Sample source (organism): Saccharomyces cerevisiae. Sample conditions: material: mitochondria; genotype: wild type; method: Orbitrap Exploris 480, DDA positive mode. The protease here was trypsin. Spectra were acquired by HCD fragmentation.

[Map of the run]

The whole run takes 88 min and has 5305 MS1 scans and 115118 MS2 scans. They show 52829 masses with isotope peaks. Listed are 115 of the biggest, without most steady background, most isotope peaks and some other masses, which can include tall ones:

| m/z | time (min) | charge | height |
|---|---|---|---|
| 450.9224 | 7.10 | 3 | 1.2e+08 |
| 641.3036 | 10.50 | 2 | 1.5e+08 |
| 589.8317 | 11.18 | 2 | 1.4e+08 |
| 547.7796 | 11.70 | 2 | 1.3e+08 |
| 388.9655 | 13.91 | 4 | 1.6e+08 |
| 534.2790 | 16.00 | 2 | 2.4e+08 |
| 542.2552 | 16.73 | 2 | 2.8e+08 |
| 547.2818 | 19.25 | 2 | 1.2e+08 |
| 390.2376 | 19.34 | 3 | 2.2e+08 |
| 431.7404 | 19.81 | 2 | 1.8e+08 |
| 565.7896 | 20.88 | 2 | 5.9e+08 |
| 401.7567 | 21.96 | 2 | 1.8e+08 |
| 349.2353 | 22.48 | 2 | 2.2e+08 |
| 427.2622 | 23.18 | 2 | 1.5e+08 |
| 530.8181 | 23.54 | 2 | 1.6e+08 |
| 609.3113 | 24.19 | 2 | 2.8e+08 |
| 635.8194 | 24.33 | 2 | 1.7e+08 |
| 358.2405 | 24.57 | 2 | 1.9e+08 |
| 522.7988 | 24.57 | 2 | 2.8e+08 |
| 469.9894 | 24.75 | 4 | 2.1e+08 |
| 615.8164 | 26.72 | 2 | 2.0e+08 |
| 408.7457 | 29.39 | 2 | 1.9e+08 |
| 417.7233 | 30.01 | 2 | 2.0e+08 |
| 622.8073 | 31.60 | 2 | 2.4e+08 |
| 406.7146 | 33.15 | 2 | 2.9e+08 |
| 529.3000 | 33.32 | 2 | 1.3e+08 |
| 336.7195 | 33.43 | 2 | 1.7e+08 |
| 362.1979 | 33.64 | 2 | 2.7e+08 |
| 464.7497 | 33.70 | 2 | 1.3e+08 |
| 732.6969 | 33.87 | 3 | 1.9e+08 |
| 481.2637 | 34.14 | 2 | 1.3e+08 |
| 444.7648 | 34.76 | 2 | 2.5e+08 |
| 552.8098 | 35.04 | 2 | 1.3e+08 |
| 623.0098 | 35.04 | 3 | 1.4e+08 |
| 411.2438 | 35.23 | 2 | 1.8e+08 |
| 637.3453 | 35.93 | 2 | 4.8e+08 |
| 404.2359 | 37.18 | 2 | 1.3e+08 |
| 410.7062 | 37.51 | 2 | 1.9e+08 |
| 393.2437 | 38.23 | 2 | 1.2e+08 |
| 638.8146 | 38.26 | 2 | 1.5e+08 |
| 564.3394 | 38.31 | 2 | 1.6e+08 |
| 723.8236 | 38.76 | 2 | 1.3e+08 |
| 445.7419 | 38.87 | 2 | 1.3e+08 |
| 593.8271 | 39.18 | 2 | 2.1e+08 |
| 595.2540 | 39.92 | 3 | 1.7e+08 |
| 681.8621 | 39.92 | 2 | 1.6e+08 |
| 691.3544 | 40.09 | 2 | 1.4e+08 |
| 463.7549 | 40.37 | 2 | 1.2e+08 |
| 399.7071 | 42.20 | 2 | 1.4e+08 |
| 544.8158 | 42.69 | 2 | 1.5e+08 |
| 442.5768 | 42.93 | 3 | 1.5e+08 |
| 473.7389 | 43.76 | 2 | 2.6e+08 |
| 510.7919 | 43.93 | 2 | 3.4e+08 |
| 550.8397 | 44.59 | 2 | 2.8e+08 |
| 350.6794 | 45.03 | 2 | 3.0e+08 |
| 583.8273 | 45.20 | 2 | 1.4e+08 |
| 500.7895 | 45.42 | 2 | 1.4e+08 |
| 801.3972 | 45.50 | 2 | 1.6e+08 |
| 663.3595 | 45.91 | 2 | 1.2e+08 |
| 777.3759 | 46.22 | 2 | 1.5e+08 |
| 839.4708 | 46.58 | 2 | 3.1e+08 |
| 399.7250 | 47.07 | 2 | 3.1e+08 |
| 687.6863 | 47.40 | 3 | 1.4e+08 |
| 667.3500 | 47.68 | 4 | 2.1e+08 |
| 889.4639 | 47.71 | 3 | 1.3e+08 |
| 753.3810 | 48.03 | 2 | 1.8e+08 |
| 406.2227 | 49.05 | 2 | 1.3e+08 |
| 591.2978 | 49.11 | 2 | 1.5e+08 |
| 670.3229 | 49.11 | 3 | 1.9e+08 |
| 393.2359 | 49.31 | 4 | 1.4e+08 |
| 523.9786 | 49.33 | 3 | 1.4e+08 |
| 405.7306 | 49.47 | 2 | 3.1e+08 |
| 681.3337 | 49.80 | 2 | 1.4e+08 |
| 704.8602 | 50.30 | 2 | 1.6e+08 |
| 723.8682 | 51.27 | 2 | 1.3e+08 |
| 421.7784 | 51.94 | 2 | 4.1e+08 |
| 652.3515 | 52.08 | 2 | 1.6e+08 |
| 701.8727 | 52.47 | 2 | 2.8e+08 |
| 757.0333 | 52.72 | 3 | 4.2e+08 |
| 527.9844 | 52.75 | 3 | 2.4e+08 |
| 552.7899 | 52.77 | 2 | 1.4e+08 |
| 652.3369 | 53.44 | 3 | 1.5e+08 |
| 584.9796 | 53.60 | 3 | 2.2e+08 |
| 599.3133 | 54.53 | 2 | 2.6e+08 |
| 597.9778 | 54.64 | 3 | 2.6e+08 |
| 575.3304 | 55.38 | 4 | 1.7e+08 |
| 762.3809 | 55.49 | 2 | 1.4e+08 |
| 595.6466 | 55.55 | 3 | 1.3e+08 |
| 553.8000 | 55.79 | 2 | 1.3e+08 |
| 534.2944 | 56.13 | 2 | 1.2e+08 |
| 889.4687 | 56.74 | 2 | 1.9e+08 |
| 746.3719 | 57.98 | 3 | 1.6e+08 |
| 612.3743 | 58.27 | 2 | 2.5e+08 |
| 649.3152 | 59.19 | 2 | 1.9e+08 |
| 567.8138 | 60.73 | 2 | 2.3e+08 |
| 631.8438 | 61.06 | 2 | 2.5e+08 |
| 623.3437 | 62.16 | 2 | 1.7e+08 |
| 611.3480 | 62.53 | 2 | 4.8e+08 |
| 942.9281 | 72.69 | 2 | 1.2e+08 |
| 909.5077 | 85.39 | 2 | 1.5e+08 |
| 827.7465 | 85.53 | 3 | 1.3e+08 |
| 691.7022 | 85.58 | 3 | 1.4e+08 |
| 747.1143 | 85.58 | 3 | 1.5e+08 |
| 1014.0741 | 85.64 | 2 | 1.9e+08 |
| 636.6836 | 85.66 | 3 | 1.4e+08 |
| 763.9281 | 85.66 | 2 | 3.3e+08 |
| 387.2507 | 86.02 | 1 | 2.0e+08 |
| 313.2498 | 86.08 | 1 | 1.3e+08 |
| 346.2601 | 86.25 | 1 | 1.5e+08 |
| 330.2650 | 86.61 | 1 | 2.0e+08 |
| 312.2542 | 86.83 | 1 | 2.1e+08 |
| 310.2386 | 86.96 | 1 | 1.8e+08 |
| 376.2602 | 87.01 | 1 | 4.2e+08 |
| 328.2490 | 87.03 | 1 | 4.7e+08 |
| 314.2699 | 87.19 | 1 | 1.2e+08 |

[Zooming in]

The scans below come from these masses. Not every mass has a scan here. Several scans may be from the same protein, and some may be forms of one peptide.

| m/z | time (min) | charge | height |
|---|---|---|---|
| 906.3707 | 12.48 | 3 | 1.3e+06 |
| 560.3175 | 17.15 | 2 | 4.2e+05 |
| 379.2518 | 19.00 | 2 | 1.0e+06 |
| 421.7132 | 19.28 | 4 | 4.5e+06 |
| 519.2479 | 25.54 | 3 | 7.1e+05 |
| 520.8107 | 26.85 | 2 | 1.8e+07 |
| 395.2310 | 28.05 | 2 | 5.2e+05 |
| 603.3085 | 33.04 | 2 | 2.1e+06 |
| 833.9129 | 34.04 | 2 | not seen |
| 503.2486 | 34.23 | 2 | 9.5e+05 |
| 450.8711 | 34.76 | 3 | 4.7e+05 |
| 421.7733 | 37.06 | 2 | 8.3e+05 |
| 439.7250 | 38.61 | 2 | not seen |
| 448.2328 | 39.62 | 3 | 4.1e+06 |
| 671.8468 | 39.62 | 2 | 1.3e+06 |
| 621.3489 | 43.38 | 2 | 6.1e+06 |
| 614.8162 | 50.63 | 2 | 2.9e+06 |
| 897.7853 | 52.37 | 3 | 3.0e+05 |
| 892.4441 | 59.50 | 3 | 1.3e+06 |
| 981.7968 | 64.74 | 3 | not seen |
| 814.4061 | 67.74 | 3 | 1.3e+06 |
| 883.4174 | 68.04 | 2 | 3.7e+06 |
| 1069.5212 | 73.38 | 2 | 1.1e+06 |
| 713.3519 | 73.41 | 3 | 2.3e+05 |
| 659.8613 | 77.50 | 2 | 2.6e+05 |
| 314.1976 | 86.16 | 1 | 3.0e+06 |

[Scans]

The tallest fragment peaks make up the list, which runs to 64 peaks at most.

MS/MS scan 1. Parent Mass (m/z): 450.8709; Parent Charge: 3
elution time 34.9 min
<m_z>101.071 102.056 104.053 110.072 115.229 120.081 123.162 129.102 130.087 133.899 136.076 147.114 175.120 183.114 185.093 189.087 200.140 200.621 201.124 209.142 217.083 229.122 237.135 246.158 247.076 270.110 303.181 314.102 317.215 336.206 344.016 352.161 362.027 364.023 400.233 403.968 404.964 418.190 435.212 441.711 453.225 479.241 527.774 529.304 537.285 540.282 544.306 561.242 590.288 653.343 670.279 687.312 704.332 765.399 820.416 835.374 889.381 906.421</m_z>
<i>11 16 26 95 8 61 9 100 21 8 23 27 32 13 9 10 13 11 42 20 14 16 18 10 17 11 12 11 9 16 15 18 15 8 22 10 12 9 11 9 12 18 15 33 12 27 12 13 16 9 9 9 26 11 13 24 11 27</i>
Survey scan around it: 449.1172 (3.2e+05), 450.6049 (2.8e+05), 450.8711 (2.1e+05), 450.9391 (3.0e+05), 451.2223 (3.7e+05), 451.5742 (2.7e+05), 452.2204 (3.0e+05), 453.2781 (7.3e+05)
Shortlist:
1. LDSEAMNHFMR (firm)
From: ATPase expression protein 3 (AEP3, Q12089)
What each peak is: 110.072 -> immonium H; 120.081 -> immonium F; 201.124 -> a2; 175.120 -> y1; 906.421 -> y7; 104.053 -> immonium M; 704.332 -> y5; 835.374 -> y6; 590.288 -> y4; 102.056 -> immonium E; 229.122 -> b2; 453.225 -> y3; 889.381 -> y7-NH3; 687.312 -> y5-NH3; 418.190 -> y6 2+

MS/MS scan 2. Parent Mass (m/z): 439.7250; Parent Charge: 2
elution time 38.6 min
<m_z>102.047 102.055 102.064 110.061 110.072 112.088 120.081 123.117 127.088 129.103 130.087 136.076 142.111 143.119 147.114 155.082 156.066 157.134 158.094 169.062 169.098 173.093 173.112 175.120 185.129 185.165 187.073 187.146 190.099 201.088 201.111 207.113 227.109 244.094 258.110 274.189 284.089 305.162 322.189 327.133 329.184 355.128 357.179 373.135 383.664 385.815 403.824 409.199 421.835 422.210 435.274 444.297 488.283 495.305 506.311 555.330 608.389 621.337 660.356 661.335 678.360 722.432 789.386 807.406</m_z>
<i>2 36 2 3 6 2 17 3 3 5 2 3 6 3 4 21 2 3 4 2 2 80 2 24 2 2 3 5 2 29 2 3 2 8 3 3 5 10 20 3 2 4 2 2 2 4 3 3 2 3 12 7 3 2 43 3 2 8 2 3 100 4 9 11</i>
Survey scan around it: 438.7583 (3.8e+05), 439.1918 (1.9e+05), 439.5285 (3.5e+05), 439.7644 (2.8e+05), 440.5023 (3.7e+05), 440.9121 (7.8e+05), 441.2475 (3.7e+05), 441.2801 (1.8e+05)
Shortlist:
1. AEGDAIFR (firm)
From: MICOS complex subunit MIC10 (MIC10, Q96VH5)
What each peak is: 678.360 -> y6; 173.093 -> a2; 506.311 -> y4; 102.055 -> immonium E; 201.088 -> b2; 175.120 -> y1; 322.189 -> y2; 120.081 -> immonium F; 435.274 -> y3; 807.406 -> y7; 305.162 -> y2-NH3; 789.386 -> y7-H2O; 621.337 -> y5; 244.094 -> int(GDA); 355.128 -> b4-H2O; 158.094 -> y1-NH3; 258.110 -> b3; 187.073 -> int(EG); 157.134 -> int(AI-CO); 661.335 -> y6-NH3; 169.062 -> int(EG-H2O); 112.088 -> immonium R-NH3; 357.179 -> int(GDAI); 185.129 -> int(AI); 373.135 -> b4

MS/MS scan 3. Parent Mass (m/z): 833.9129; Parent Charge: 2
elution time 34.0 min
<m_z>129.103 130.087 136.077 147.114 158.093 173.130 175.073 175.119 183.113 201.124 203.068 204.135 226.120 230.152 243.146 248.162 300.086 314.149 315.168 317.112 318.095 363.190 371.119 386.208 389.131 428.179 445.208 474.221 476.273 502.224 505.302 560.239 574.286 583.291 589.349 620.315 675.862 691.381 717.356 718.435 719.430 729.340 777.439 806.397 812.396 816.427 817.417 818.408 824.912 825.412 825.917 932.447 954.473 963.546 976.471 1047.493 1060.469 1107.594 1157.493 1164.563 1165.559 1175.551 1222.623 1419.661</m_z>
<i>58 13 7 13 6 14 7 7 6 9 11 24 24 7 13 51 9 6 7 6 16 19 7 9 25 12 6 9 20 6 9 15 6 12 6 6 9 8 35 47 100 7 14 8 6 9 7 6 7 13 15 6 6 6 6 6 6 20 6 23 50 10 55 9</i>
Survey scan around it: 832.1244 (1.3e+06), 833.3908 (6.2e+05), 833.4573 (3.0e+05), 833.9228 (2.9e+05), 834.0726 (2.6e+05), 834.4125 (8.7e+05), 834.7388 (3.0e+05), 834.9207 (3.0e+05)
Shortlist:
1. DSNKN[Deamidated]GSSVSTILDTK (firm)
From: MICOS complex subunit MIC10 (MIC10, Q96VH5)
What each peak is: 129.103 -> y1-H2O; 1222.623 -> y12; 248.162 -> y2; 1107.594 -> y11; 476.273 -> y4; 363.190 -> y3; 560.239 -> b5; 825.917 -> precursor-H2O 2+ 2nd isotope; 777.439 -> y7; 130.087 -> y1-NH3; 825.412 -> precursor-H2O 2+ isotope; 147.114 -> y1; 428.179 -> b4-NH3; 203.068 -> b2; 300.086 -> b3-NH3; 1419.661 -> b14; 675.862 -> y13 2+; 824.912 -> precursor-H2O 2+; 175.073 -> a2; 230.152 -> y2-H2O; 317.112 -> b3; 445.208 -> b4; 963.546 -> y9; 1060.469 -> b11-H2O

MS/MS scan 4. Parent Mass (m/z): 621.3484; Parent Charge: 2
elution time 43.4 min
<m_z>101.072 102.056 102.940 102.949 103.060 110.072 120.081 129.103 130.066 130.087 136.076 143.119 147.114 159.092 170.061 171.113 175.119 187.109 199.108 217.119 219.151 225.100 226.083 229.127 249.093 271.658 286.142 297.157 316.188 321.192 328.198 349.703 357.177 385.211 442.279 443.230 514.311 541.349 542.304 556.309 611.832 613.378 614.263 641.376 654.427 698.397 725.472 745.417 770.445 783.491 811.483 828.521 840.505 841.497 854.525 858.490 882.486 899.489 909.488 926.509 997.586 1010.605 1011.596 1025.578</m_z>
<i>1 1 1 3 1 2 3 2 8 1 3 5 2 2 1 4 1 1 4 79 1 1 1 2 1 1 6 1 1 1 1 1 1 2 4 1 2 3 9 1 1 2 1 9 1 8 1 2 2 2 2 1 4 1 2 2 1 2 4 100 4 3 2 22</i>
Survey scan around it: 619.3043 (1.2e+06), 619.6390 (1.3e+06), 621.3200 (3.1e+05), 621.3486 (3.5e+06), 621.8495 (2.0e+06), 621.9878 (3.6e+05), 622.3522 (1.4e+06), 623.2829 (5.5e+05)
Shortlist:
1. RTANVVGLDVPT (firm)
From: ATP synthase assembly factor FMC1, mitochondrial (FMC1, P40491)
What each peak is: 926.509 -> b9; 217.119 -> y2; 1025.578 -> b10; 641.376 -> b6; 542.304 -> b5; 698.397 -> b7; 286.142 -> int(GLD); 143.119 -> int(GL-CO); 171.113 -> int(GL); 997.586 -> a10; 909.488 -> b9-NH3; 199.108 -> y2-H2O; 385.211 -> int(VGLD); 514.311 -> a5; 811.483 -> b8; 613.378 -> a6; 783.491 -> a8; 316.188 -> y3; 102.056 -> y1-H2O; 349.703 -> b7 2+; 321.192 -> b6 2+

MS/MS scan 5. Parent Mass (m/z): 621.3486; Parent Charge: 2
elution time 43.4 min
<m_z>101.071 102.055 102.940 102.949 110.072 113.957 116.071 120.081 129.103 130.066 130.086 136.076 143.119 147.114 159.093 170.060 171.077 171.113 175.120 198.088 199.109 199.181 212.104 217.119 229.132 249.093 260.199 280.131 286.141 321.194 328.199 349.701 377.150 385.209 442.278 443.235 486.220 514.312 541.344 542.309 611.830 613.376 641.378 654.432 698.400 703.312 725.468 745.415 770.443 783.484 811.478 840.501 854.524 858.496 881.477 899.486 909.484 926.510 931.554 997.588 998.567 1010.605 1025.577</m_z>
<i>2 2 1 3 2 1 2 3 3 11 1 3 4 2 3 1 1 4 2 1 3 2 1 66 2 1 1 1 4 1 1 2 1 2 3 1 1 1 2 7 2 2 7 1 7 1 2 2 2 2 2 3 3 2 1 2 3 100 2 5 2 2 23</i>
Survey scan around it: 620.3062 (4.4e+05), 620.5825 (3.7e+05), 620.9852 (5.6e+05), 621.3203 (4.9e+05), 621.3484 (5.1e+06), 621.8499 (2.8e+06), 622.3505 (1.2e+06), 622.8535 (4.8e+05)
The same precursor as scan 4 and at about the same time. Recurring here: scan 4's b6, b6 2+, b7, b7 2+, b8, b9, b10 and y2.
Shortlist:
1. RTANVVGLDVPT (firm)
From: ATP synthase assembly factor FMC1, mitochondrial (FMC1, P40491)
What each peak is: 926.510 -> b9; 217.119 -> y2; 1025.577 -> b10; 542.309 -> b5; 641.378 -> b6; 698.400 -> b7; 997.588 -> a10; 286.141 -> int(GLD); 171.113 -> int(GL); 143.119 -> int(GL-CO); 909.484 -> b9-NH3; 199.109 -> y2-H2O; 811.478 -> b8; 102.055 -> y1-H2O; 385.209 -> int(VGLD); 613.376 -> a6; 783.484 -> a8; 349.701 -> b7 2+; 321.194 -> b6 2+; 443.235 -> b4; 514.312 -> a5

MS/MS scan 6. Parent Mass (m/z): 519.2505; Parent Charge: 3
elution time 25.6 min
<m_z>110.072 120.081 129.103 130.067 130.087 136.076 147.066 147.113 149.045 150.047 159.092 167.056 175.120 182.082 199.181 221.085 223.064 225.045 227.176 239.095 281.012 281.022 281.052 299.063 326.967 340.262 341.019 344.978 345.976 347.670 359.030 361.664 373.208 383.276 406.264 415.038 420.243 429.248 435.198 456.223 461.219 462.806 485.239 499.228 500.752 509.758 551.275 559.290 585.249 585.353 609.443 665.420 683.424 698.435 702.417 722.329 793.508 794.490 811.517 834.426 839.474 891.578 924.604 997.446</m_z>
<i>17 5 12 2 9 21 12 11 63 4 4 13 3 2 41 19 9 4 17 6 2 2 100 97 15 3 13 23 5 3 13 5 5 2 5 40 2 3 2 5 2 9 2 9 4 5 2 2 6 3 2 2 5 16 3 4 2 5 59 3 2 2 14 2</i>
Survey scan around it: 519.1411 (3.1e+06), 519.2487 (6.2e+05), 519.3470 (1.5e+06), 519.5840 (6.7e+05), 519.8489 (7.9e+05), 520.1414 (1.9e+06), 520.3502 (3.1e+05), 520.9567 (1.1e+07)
Shortlist:
1. RPSDEHFQWPEK (good)
From: Protein FMP25, mitochondrial (FMP25, Q08023)
What each peak is: 110.072 -> immonium H; 129.103 -> y1-H2O; 147.113 -> y1; 130.087 -> y1-NH3; 499.228 -> b8 2+; 456.223 -> b4; 120.081 -> immonium F; 373.208 -> y3; 361.664 -> b6 2+; 159.092 -> immonium W; 722.329 -> b6; 834.426 -> y6; 559.290 -> y4; 997.446 -> b8; 130.067 -> y2-NH3 2+; 435.198 -> b7 2+
Probably co-isolated: IILLRPNAK/2 at m/z 519.35, with 227.176 -> b2; 340.262 -> b3; 429.248 -> y4; 609.443 -> b5; 698.435 -> y6; 811.517 -> y7; 891.578 -> b8; 924.604 -> y8

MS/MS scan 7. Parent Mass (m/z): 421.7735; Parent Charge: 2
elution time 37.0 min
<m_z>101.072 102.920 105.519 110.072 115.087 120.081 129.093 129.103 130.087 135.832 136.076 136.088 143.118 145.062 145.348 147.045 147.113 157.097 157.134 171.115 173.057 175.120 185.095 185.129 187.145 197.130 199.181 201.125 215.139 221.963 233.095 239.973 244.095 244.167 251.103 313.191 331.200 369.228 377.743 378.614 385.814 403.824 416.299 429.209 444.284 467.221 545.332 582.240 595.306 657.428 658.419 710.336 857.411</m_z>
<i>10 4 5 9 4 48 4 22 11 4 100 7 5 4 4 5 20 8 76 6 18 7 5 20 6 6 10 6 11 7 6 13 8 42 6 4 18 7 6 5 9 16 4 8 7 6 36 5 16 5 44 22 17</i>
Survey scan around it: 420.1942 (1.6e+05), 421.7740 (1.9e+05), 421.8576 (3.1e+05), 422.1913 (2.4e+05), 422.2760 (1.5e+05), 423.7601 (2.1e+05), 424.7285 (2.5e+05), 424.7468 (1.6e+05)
Shortlist:
1. ALITLSPK (firm)
From: Iron-sulfur assembly protein 1 (ISA1, Q07821)
What each peak is: 157.134 -> a2; 658.419 -> y6; 244.167 -> y2; 545.332 -> y5; 129.103 -> y1-H2O; 147.113 -> y1; 185.129 -> b2; 331.200 -> y3; 130.087 -> y1-NH3; 444.284 -> y4; 377.743 -> y7-NH3 2+; 313.191 -> y3-H2O

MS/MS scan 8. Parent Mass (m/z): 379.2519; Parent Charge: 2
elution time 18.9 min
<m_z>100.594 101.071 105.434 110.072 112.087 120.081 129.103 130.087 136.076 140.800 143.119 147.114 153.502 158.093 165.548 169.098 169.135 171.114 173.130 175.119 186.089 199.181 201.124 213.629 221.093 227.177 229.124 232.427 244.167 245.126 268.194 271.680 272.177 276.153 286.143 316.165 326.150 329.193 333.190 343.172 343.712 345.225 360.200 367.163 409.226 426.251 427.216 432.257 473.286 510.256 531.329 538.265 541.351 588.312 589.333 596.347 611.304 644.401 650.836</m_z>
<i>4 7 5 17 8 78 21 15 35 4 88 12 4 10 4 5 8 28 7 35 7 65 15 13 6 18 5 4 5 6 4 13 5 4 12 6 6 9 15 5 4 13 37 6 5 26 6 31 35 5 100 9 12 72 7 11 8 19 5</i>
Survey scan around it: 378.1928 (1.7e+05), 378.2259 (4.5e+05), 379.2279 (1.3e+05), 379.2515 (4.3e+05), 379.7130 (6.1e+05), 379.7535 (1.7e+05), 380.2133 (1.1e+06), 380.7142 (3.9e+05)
Shortlist:
1. IIVVASR (good)
From: Uncharacterized protein YNL134C (YNL134C, P53912) (or a close relative)
What each peak is: 531.329 -> y5; 199.181 -> a2; 175.119 -> y1; 432.257 -> y4; 644.401 -> y6; 227.177 -> b2; 333.190 -> y3; 158.093 -> y1-NH3; 112.087 -> immonium R-NH3; 245.126 -> y2-NH3; 316.165 -> y3-NH3

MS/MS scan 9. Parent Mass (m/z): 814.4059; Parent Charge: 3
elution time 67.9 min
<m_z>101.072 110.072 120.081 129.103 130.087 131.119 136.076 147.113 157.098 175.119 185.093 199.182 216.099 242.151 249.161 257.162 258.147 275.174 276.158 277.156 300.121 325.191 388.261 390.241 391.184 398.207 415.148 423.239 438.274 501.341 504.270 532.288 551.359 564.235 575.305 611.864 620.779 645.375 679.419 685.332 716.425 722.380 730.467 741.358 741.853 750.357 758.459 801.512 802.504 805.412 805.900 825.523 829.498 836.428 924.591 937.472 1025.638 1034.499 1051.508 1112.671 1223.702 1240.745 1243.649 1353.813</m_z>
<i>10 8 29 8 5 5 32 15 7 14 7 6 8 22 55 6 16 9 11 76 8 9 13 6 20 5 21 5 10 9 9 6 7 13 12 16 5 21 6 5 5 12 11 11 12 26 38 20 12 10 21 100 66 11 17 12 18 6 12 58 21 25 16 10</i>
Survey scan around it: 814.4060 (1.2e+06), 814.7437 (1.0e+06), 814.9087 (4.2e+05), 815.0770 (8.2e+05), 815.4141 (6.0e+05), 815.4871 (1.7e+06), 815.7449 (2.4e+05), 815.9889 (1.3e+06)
Shortlist:
1. FRDILLAPSDDFNTNFAIDEK (firm)
From: Protein FMP25, mitochondrial (FMP25, Q08023)
What each peak is: 829.498 -> b7; 758.459 -> b6; 120.081 -> immonium F; 645.375 -> b5; 415.148 -> int(PSDD); 391.184 -> y3; 258.147 -> y2-H2O; 1243.649 -> b11; 147.113 -> y1; 937.472 -> y8; 722.380 -> y6; 575.305 -> y5; 1051.508 -> y9; 730.467 -> a6; 836.428 -> y7; 276.158 -> y2; 504.270 -> y4; 129.103 -> y1-H2O; 300.121 -> int(PSD); 1034.499 -> y9-NH3; 532.288 -> b4; 130.087 -> y1-NH3

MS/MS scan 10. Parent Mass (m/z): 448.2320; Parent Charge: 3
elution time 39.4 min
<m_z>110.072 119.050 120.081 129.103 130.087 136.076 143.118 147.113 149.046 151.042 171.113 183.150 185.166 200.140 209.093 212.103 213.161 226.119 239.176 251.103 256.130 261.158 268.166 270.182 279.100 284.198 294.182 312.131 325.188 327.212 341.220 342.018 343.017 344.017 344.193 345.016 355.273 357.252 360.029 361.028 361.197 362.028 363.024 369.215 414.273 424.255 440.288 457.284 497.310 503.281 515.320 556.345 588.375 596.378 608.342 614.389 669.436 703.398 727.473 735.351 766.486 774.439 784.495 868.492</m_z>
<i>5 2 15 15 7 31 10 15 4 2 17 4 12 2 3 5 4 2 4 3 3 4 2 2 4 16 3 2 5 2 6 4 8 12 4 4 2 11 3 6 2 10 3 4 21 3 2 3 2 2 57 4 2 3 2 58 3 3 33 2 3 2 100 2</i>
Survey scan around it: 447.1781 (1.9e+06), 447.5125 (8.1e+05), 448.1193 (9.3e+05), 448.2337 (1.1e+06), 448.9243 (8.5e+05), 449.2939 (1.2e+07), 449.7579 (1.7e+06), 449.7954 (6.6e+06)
Shortlist:
1. YSSHFLYALNK (good)
From: Protein FMP25, mitochondrial (FMP25, Q08023)
What each peak is: 136.076 -> immonium Y; 120.081 -> immonium F; 129.103 -> y1-H2O; 147.113 -> y1; 130.087 -> y1-NH3; 110.072 -> immonium H; 261.158 -> y2; 251.103 -> b2; 608.342 -> y5; 868.492 -> y7; 503.281 -> y8 2+; 735.351 -> b6

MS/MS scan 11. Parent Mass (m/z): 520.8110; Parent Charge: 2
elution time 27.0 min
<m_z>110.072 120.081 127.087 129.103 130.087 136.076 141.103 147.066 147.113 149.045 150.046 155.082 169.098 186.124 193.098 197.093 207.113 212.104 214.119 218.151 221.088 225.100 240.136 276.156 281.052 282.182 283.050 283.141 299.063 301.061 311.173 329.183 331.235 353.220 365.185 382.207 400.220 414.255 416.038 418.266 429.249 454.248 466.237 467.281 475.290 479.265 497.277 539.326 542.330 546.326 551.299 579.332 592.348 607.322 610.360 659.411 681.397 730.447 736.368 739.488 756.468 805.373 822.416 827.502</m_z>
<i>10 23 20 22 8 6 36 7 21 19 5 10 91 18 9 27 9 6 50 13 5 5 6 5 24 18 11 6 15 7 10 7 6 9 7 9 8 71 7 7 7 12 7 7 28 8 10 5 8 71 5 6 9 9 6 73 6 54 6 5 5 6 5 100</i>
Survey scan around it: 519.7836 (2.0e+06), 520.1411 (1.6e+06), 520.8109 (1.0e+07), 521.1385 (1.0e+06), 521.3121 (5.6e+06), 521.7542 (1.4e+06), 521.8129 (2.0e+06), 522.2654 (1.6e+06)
Shortlist:
1. VNPAIAGSLAK (firm)
From: Large ribosomal subunit protein uL30m (MRPL33, P20084)
What each peak is: 827.502 -> y9; 169.098 -> int(PA); 659.411 -> y7; 546.326 -> y6; 414.255 -> y9 2+; 730.447 -> y8; 214.119 -> b2; 141.103 -> int(PA-CO); 475.290 -> y5; 197.093 -> b2-NH3; 129.103 -> y1-H2O; 147.113 -> y1; 186.124 -> a2; 282.182 -> int(PAI); 218.151 -> y2; 497.277 -> int(PAIAGS); 311.173 -> b3; 382.207 -> b4; 353.220 -> int(PAIA); 130.087 -> y1-NH3; 329.183 -> int(IAGS); 418.266 -> y4; 365.185 -> b4-NH3; 283.141 -> int(NPA); 212.104 -> int(NP); 331.235 -> y3

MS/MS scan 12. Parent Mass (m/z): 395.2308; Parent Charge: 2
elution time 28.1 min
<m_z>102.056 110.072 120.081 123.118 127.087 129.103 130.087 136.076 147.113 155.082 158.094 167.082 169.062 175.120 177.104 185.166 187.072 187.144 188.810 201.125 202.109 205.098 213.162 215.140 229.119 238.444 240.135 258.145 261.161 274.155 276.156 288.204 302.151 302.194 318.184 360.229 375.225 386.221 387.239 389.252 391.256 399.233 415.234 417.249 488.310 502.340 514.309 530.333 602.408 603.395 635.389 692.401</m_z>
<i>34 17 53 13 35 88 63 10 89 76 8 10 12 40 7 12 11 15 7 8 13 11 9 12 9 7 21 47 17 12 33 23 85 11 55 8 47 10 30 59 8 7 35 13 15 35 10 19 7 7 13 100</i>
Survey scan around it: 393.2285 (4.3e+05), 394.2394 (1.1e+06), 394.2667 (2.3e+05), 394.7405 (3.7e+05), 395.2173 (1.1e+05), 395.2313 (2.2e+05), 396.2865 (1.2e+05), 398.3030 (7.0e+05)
Shortlist:
1. PGFIVEK (firm)
From: Large ribosomal subunit protein uL30m (MRPL33, P20084)
What each peak is: 692.401 -> y6; 147.113 -> y1; 129.103 -> y1-H2O; 302.151 -> b3; 155.082 -> b2; 130.087 -> y1-NH3; 318.184 -> int(GFI); 120.081 -> immonium F; 258.145 -> y2-H2O; 375.225 -> y3; 415.234 -> b4; 127.087 -> a2; 102.056 -> immonium E; 276.156 -> y2; 387.239 -> a4; 261.161 -> int(FI); 488.310 -> y4; 417.249 -> int(GFIV); 185.166 -> int(IV-CO); 274.155 -> a3; 205.098 -> int(GF); 514.309 -> b5; 386.221 -> precursor-H2O 2+; 229.119 -> int(VE); 213.162 -> int(IV); 360.229 -> int(FIV); 201.125 -> int(VE-CO); 177.104 -> int(GF-CO)

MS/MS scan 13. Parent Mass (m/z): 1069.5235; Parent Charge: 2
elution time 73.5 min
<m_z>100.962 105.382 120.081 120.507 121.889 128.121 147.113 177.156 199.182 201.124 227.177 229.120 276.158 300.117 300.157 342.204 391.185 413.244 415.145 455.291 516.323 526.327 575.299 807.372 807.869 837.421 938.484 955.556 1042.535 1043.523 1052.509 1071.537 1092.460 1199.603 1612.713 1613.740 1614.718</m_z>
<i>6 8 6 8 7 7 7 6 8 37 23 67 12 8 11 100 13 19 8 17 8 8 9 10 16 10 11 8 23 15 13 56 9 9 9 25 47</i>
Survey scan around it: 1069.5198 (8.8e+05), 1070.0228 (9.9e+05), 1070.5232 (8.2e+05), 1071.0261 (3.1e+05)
Relative to scan 9, the neutral mass is about 303.16 Da lighter. Shared peaks include that scan's y1, y2 and y3. Moved by the same mass: that scan's b4 to 229.120 (b2 here), b5 to 342.204 (b3 here), b6 to 455.291 (b4 here), b7 to 526.327 (b5 here).
Shortlist:
1. DILLAPSDDFNTNFAIDEK (good)
From: Protein FMP25, mitochondrial (FMP25, Q08023)
What each peak is: 342.204 -> b3; 229.120 -> b2; 201.124 -> a2; 227.177 -> int(IL); 455.291 -> b4; 391.185 -> y3; 276.158 -> y2; 300.157 -> int(AID); 1612.713 -> y14; 415.145 -> int(PSDD); 199.182 -> int(IL-CO); 526.327 -> b5; 147.113 -> y1; 120.081 -> immonium F

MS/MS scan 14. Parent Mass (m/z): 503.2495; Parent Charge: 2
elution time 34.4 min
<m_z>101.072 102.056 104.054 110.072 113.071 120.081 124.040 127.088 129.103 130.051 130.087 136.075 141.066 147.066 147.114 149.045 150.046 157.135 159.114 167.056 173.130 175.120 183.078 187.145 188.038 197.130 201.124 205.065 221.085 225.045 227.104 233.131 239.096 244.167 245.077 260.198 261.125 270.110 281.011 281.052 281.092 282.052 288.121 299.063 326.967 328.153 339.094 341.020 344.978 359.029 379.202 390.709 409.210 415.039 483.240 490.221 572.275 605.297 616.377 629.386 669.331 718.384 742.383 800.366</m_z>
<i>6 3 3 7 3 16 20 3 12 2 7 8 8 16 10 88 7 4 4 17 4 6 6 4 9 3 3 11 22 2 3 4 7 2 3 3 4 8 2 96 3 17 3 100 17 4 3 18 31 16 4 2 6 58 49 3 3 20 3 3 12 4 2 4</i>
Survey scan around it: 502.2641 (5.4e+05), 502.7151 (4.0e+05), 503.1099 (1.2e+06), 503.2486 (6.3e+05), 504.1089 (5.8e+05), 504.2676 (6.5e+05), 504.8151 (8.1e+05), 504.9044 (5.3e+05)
Shortlist:
1. [Acetyl]-SASIPETMK (good)
From: Uncharacterized protein YNL134C (YNL134C, P53912)
What each peak is: 605.297 -> y5; 129.103 -> y1-H2O; 147.114 -> y1; 270.110 -> b3-H2O; 130.087 -> y1-NH3; 183.078 -> b2-H2O; 261.125 -> y2-NH3; 718.384 -> y6; 379.202 -> y3; 288.121 -> b3; 102.056 -> a1; 104.054 -> immonium M; 130.051 -> b1
Probably co-isolated: GM[Oxidation]MPYFDK/2 at m/z 502.72, with 205.065 -> b2; 409.210 -> y3; 572.275 -> y4; 669.331 -> y5; 800.366 -> y6

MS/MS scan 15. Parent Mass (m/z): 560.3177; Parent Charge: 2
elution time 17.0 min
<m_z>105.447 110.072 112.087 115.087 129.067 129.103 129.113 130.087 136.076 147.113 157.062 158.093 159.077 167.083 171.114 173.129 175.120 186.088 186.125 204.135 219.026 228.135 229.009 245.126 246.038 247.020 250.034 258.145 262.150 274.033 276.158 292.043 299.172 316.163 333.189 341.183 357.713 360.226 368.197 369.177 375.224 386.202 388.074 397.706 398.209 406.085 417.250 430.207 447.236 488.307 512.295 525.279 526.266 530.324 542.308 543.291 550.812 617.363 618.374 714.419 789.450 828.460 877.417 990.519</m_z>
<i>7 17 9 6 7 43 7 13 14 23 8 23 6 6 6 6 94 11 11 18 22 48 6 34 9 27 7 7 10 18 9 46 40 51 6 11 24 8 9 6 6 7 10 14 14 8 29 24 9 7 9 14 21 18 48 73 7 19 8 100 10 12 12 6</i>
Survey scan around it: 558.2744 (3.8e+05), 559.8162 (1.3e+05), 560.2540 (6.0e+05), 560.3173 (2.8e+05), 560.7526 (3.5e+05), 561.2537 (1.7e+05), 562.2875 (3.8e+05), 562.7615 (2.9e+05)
Shortlist:
1. KSNPGFIVEK via the M+1 peak (good)
From: Large ribosomal subunit protein uL30m (MRPL33, P20084)
What each peak is: 316.163 -> b6 2+; 129.103 -> y1-H2O; 147.113 -> y1; 617.363 -> y5-H2O; 130.087 -> y1-NH3; 789.450 -> y7; 276.158 -> y2; 488.307 -> y4; 258.145 -> y2-H2O; 550.812 -> precursor-H2O 2+; 990.519 -> y9; 375.224 -> y3

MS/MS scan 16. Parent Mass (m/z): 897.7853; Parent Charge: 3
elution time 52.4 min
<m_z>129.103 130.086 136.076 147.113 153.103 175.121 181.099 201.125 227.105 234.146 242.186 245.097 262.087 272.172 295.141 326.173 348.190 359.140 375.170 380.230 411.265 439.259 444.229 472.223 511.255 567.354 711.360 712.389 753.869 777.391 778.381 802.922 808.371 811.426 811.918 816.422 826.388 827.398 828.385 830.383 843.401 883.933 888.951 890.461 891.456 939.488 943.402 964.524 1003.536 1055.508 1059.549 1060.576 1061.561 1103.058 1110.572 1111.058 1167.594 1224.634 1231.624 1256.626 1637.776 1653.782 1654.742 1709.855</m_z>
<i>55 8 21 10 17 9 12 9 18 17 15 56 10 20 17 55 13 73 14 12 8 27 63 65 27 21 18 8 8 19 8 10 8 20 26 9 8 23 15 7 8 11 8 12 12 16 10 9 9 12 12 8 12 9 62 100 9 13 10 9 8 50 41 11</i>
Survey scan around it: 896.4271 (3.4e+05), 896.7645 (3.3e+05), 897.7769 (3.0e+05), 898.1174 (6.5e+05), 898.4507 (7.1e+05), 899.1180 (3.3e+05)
Shortlist:
1. PM[Oxidation]NIPEVLKPGQDTTDLDSIYNSK (good)
From: Protein FMP25, mitochondrial (FMP25, Q08023)
What each peak is: 359.140 -> b3; 472.223 -> b4; 444.229 -> a4; 1110.572 -> y20 2+; 245.097 -> b2; 129.103 -> y1-H2O; 326.173 -> int(PEV); 1653.782 -> y15; 439.259 -> int(IPEV); 511.255 -> y4; 827.398 -> y15 2+; 567.354 -> int(PEVLK); 136.076 -> immonium Y; 711.360 -> y6; 295.141 -> b3-CH4SO; 234.146 -> y2; 939.488 -> y8; 375.170 -> int(M[Oxidation]NI); 348.190 -> y3; 181.099 -> b2-CH4SO; 147.113 -> y1; 1256.626 -> y11; 816.422 -> y22 3+; 826.388 -> y7; 130.086 -> y1-NH3

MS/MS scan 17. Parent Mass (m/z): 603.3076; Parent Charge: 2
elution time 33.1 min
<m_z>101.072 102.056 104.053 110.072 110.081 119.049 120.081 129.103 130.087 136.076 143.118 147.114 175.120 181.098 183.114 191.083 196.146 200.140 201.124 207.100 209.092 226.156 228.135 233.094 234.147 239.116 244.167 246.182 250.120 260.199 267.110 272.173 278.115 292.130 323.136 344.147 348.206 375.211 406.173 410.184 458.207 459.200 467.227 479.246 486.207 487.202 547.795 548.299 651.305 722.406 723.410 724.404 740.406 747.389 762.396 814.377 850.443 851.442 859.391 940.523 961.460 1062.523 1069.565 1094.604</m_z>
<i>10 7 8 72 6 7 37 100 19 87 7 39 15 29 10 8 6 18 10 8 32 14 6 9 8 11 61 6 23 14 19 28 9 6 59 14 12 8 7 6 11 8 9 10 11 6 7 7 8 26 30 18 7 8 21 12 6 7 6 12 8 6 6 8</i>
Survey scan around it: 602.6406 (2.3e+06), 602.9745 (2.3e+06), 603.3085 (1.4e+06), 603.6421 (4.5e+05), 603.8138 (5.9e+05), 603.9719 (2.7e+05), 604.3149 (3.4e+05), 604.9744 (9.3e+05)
Shortlist: not identified

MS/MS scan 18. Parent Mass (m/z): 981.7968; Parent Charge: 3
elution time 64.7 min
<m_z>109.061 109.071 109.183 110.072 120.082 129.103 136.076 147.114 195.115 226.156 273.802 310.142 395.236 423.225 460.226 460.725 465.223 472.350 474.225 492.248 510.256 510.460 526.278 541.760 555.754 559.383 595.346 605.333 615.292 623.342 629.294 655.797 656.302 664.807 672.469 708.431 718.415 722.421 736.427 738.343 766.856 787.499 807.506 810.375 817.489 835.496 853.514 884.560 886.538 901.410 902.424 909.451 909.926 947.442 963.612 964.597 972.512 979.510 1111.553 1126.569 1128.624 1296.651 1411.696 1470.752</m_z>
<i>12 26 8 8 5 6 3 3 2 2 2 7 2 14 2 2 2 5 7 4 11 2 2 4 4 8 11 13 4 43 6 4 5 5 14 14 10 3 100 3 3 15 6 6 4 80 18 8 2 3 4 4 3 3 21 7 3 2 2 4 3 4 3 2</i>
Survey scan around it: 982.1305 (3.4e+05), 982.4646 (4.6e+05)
Shortlist:
1. KPGSTSDHHYFAFGN[Deamidated]GLFGELGNNTFK (good)
From: Protein FMP25, mitochondrial (FMP25, Q08023)
What each peak is: 110.072 -> immonium H; 474.225 -> b9 2+; 629.294 -> b11 2+; 129.103 -> y1-H2O; 810.375 -> b8; 120.082 -> immonium F; 664.807 -> b12 2+; 656.302 -> b7-NH3; 492.248 -> y4-NH3; 1296.651 -> y12; 555.754 -> b10 2+; 1126.569 -> y10; 655.797 -> b12-H2O 2+; 147.114 -> y1; 738.343 -> b13 2+; 947.442 -> b9; 136.076 -> immonium Y; 1411.696 -> y13; 766.856 -> b14 2+; 979.510 -> y9; 226.156 -> b2; 395.236 -> y3; 465.223 -> b9-H2O 2+

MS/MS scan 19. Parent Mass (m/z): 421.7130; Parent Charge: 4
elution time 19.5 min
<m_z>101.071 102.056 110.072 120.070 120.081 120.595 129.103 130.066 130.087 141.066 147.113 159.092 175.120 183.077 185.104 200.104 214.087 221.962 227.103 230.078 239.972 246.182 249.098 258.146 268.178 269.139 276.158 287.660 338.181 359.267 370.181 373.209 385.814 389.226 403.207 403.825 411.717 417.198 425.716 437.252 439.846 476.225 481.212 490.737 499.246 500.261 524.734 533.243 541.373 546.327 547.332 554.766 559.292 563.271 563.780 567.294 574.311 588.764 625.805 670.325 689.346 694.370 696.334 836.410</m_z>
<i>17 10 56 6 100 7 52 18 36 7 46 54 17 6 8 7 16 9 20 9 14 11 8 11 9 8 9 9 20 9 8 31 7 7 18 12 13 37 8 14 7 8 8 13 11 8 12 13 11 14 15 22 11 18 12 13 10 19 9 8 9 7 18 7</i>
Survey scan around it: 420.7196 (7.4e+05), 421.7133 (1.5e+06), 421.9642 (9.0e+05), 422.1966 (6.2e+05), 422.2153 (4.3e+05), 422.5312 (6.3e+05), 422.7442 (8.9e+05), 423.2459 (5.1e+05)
Relative to scan 6, the neutral mass is about 128.09 Da heavier. Shared peaks include that scan's y1, y3 and y4. Shifted by that mass, divided by the ion's charge: that scan's b6 2+ to 425.716 (b7 2+ here), b7 2+ to 499.246 (b8 2+ here), b8 2+ to 563.271 (b9 2+ here).
Shortlist:
1. KRPSDEHFQWPEK (firm)
From: Protein FMP25, mitochondrial (FMP25, Q08023)
What each peak is: 120.081 -> immonium F; 110.072 -> immonium H; 159.092 -> immonium W; 129.103 -> y1-H2O; 147.113 -> y1; 417.198 -> b7-NH3 2+; 130.087 -> y1-NH3; 373.209 -> y3; 554.766 -> b9-NH3 2+; 227.103 -> int(PE); 696.334 -> b6-NH3; 563.271 -> b9 2+; 130.066 -> y2-NH3 2+; 101.071 -> immonium Q; 567.294 -> b5-NH3; 490.737 -> b8-NH3 2+; 258.146 -> y2-H2O; 499.246 -> b8 2+; 559.292 -> y4; 102.056 -> immonium E; 268.178 -> b2-NH3; 276.158 -> y2; 425.716 -> b7 2+; 670.325 -> y5-NH3

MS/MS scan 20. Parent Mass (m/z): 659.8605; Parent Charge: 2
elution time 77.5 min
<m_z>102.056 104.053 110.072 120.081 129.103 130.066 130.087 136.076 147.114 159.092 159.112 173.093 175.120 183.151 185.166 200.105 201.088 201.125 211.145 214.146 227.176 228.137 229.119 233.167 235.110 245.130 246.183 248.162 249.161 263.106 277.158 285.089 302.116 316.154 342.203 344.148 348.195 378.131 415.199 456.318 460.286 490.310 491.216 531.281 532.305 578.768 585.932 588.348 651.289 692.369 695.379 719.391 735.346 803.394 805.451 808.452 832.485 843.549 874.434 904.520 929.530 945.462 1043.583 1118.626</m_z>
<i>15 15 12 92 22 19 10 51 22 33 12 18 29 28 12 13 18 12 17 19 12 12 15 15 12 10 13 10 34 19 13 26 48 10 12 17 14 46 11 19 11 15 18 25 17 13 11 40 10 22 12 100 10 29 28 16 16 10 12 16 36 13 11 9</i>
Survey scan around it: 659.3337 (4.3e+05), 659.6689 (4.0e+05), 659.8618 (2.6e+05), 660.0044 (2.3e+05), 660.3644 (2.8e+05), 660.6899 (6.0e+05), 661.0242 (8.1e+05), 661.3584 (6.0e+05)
Shortlist:
1. WDIVLSN[Deamidated]MLVK (firm)
From: MICOS complex subunit MIC10 (MIC10, Q96VH5)
What each peak is: 302.116 -> b2; 159.092 -> immonium W; 805.451 -> y7; 129.103 -> y1-H2O; 147.114 -> y1; 692.369 -> y6; 904.520 -> y8; 104.053 -> immonium M; 490.310 -> y4; 246.183 -> y2; 415.199 -> b3; 130.087 -> y1-NH3

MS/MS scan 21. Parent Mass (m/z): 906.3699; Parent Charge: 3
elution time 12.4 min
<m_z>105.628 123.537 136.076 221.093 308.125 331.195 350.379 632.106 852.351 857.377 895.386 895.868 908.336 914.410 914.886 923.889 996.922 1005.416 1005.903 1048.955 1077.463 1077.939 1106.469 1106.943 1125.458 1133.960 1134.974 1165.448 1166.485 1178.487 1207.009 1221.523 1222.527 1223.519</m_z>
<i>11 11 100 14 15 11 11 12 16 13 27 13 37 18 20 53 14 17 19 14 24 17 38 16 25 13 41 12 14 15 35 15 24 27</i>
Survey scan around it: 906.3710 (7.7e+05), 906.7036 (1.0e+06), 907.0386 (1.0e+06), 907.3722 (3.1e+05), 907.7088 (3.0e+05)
Shortlist: unidentified

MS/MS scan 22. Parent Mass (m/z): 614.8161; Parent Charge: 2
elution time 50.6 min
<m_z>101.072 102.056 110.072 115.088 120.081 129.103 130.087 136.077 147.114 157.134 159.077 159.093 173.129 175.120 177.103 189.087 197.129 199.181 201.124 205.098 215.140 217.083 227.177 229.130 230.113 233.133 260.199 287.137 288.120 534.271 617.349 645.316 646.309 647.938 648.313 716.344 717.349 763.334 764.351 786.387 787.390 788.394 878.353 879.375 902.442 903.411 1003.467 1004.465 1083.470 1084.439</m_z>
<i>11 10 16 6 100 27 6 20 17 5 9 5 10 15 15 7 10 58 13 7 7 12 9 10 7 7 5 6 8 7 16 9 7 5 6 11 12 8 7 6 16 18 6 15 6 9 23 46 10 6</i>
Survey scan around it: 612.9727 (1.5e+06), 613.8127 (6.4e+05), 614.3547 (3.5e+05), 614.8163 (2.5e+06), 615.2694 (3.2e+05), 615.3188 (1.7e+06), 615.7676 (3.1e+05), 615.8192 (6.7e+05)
Shortlist: no confident match

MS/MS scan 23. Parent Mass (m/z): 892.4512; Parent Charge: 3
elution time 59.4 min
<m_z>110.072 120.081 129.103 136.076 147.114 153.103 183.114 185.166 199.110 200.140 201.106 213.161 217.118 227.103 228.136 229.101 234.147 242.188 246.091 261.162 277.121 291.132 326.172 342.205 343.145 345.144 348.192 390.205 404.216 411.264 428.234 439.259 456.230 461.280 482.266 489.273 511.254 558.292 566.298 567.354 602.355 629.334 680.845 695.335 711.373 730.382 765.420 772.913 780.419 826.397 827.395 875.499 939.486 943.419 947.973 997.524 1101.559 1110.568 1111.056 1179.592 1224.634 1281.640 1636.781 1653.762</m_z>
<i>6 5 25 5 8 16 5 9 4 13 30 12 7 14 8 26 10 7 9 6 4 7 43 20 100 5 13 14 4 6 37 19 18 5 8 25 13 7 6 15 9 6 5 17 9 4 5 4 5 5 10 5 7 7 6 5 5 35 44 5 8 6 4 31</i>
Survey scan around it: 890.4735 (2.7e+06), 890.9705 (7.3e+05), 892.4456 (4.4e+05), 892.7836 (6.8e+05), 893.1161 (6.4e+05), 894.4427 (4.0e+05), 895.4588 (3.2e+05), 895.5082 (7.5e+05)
Compared with scan 16, the neutral mass is about 16.00 Da lighter. Recurring here: scan 16's y3, y4, y6, y7, y8, y15, y15 2+ and y20 2+. Moved by the same mass: scan 16's b2 to 229.101, b3 to 343.145, b4 to 456.230.
Shortlist:
1. PMNIPEVLKPGQDTTDLDSIYNSK (firm)
From: Protein FMP25, mitochondrial (FMP25, Q08023)
What each peak is: 343.145 -> b3; 326.172 -> int(PEV); 428.234 -> a4; 1110.568 -> y20 2+; 1653.762 -> y15; 201.106 -> a2; 229.101 -> b2; 129.103 -> y1-H2O; 342.205 -> int(EVL); 439.259 -> int(IPEV); 456.230 -> b4; 567.354 -> int(PEVLK); 227.103 -> int(PE); 348.192 -> y3; 200.140 -> int(NI-CO); 511.254 -> y4; 213.161 -> int(VL); 827.395 -> y15 2+; 234.147 -> y2; 185.166 -> int(VL-CO); 246.091 -> int(MN); 711.373 -> y6; 228.136 -> int(NI); 147.114 -> y1; 939.486 -> y8; 242.188 -> int(LK); 217.118 -> y2-NH3; 947.973 -> y17 2+; 1101.559 -> y20-H2O 2+; 997.524 -> y18 2+; 136.076 -> immonium Y; 826.397 -> y7; 345.144 -> int(QDT); 199.110 -> int(PE-CO)

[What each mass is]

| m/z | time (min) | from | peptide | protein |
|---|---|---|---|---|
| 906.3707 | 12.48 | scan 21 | not assigned | - |
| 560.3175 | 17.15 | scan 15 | KSNPGFIVEK via the M+1 peak | MRPL33 |
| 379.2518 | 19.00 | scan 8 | IIVVASR | YNL134C (or a close relative) |
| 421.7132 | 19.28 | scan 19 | KRPSDEHFQWPEK | FMP25 |
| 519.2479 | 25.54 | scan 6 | RPSDEHFQWPEK | FMP25 |
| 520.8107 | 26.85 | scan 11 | VNPAIAGSLAK | MRPL33 |
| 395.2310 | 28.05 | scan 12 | PGFIVEK | MRPL33 |
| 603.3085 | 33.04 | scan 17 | not assigned | - |
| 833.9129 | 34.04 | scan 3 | DSNKN[Deamidated]GSSVSTILDTK | MIC10 |
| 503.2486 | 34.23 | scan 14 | [Acetyl]-SASIPETMK | YNL134C |
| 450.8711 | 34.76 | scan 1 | LDSEAMNHFMR | AEP3 |
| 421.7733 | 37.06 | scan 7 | ALITLSPK | ISA1 |
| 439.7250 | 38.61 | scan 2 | AEGDAIFR | MIC10 |
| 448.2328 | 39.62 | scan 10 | YSSHFLYALNK | FMP25 |
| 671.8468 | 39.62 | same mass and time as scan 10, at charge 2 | YSSHFLYALNK | FMP25 |
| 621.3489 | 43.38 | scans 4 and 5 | RTANVVGLDVPT | FMC1 |
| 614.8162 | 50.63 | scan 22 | not assigned | - |
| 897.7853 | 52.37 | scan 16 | PM[Oxidation]NIPEVLKPGQDTTDLDSIYNSK | FMP25 |
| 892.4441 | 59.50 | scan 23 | PMNIPEVLKPGQDTTDLDSIYNSK | FMP25 |
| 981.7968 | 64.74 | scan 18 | KPGSTSDHHYFAFGN[Deamidated]GLFGELGNNTFK | FMP25 |
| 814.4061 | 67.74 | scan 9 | FRDILLAPSDDFNTNFAIDEK | FMP25 |
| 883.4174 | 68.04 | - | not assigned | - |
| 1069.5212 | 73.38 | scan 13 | DILLAPSDDFNTNFAIDEK | FMP25 |
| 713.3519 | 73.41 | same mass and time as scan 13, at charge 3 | DILLAPSDDFNTNFAIDEK | FMP25 |
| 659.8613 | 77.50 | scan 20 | WDIVLSN[Deamidated]MLVK | MIC10 |
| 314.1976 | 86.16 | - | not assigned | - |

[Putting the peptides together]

- Scans 2, 3 and 20: 3 peptides of MICOS complex subunit MIC10 (MIC10, Q96VH5). These scans cover residues 18-44 and 80-87 of its 97 residues.
- Scans 6, 9, 10, 13, 16, 18, 19 and 23: 7 peptides of Protein FMP25, mitochondrial (FMP25, Q08023). These scans cover residues 50-62, 187-207, 233-243, 453-479 and 538-561 of its 583 residues.
- Scans 8 and 14: 2 peptides of Uncharacterized protein YNL134C (YNL134C, P53912). These scans cover residues 2-10 and 204-210 of its 376 residues. 1 of the peptides could also come from a close relative.
- Scans 11, 12 and 15: 3 peptides of Large ribosomal subunit protein uL30m (MRPL33, P20084). These scans cover residues 39-49 and 73-82 of its 86 residues.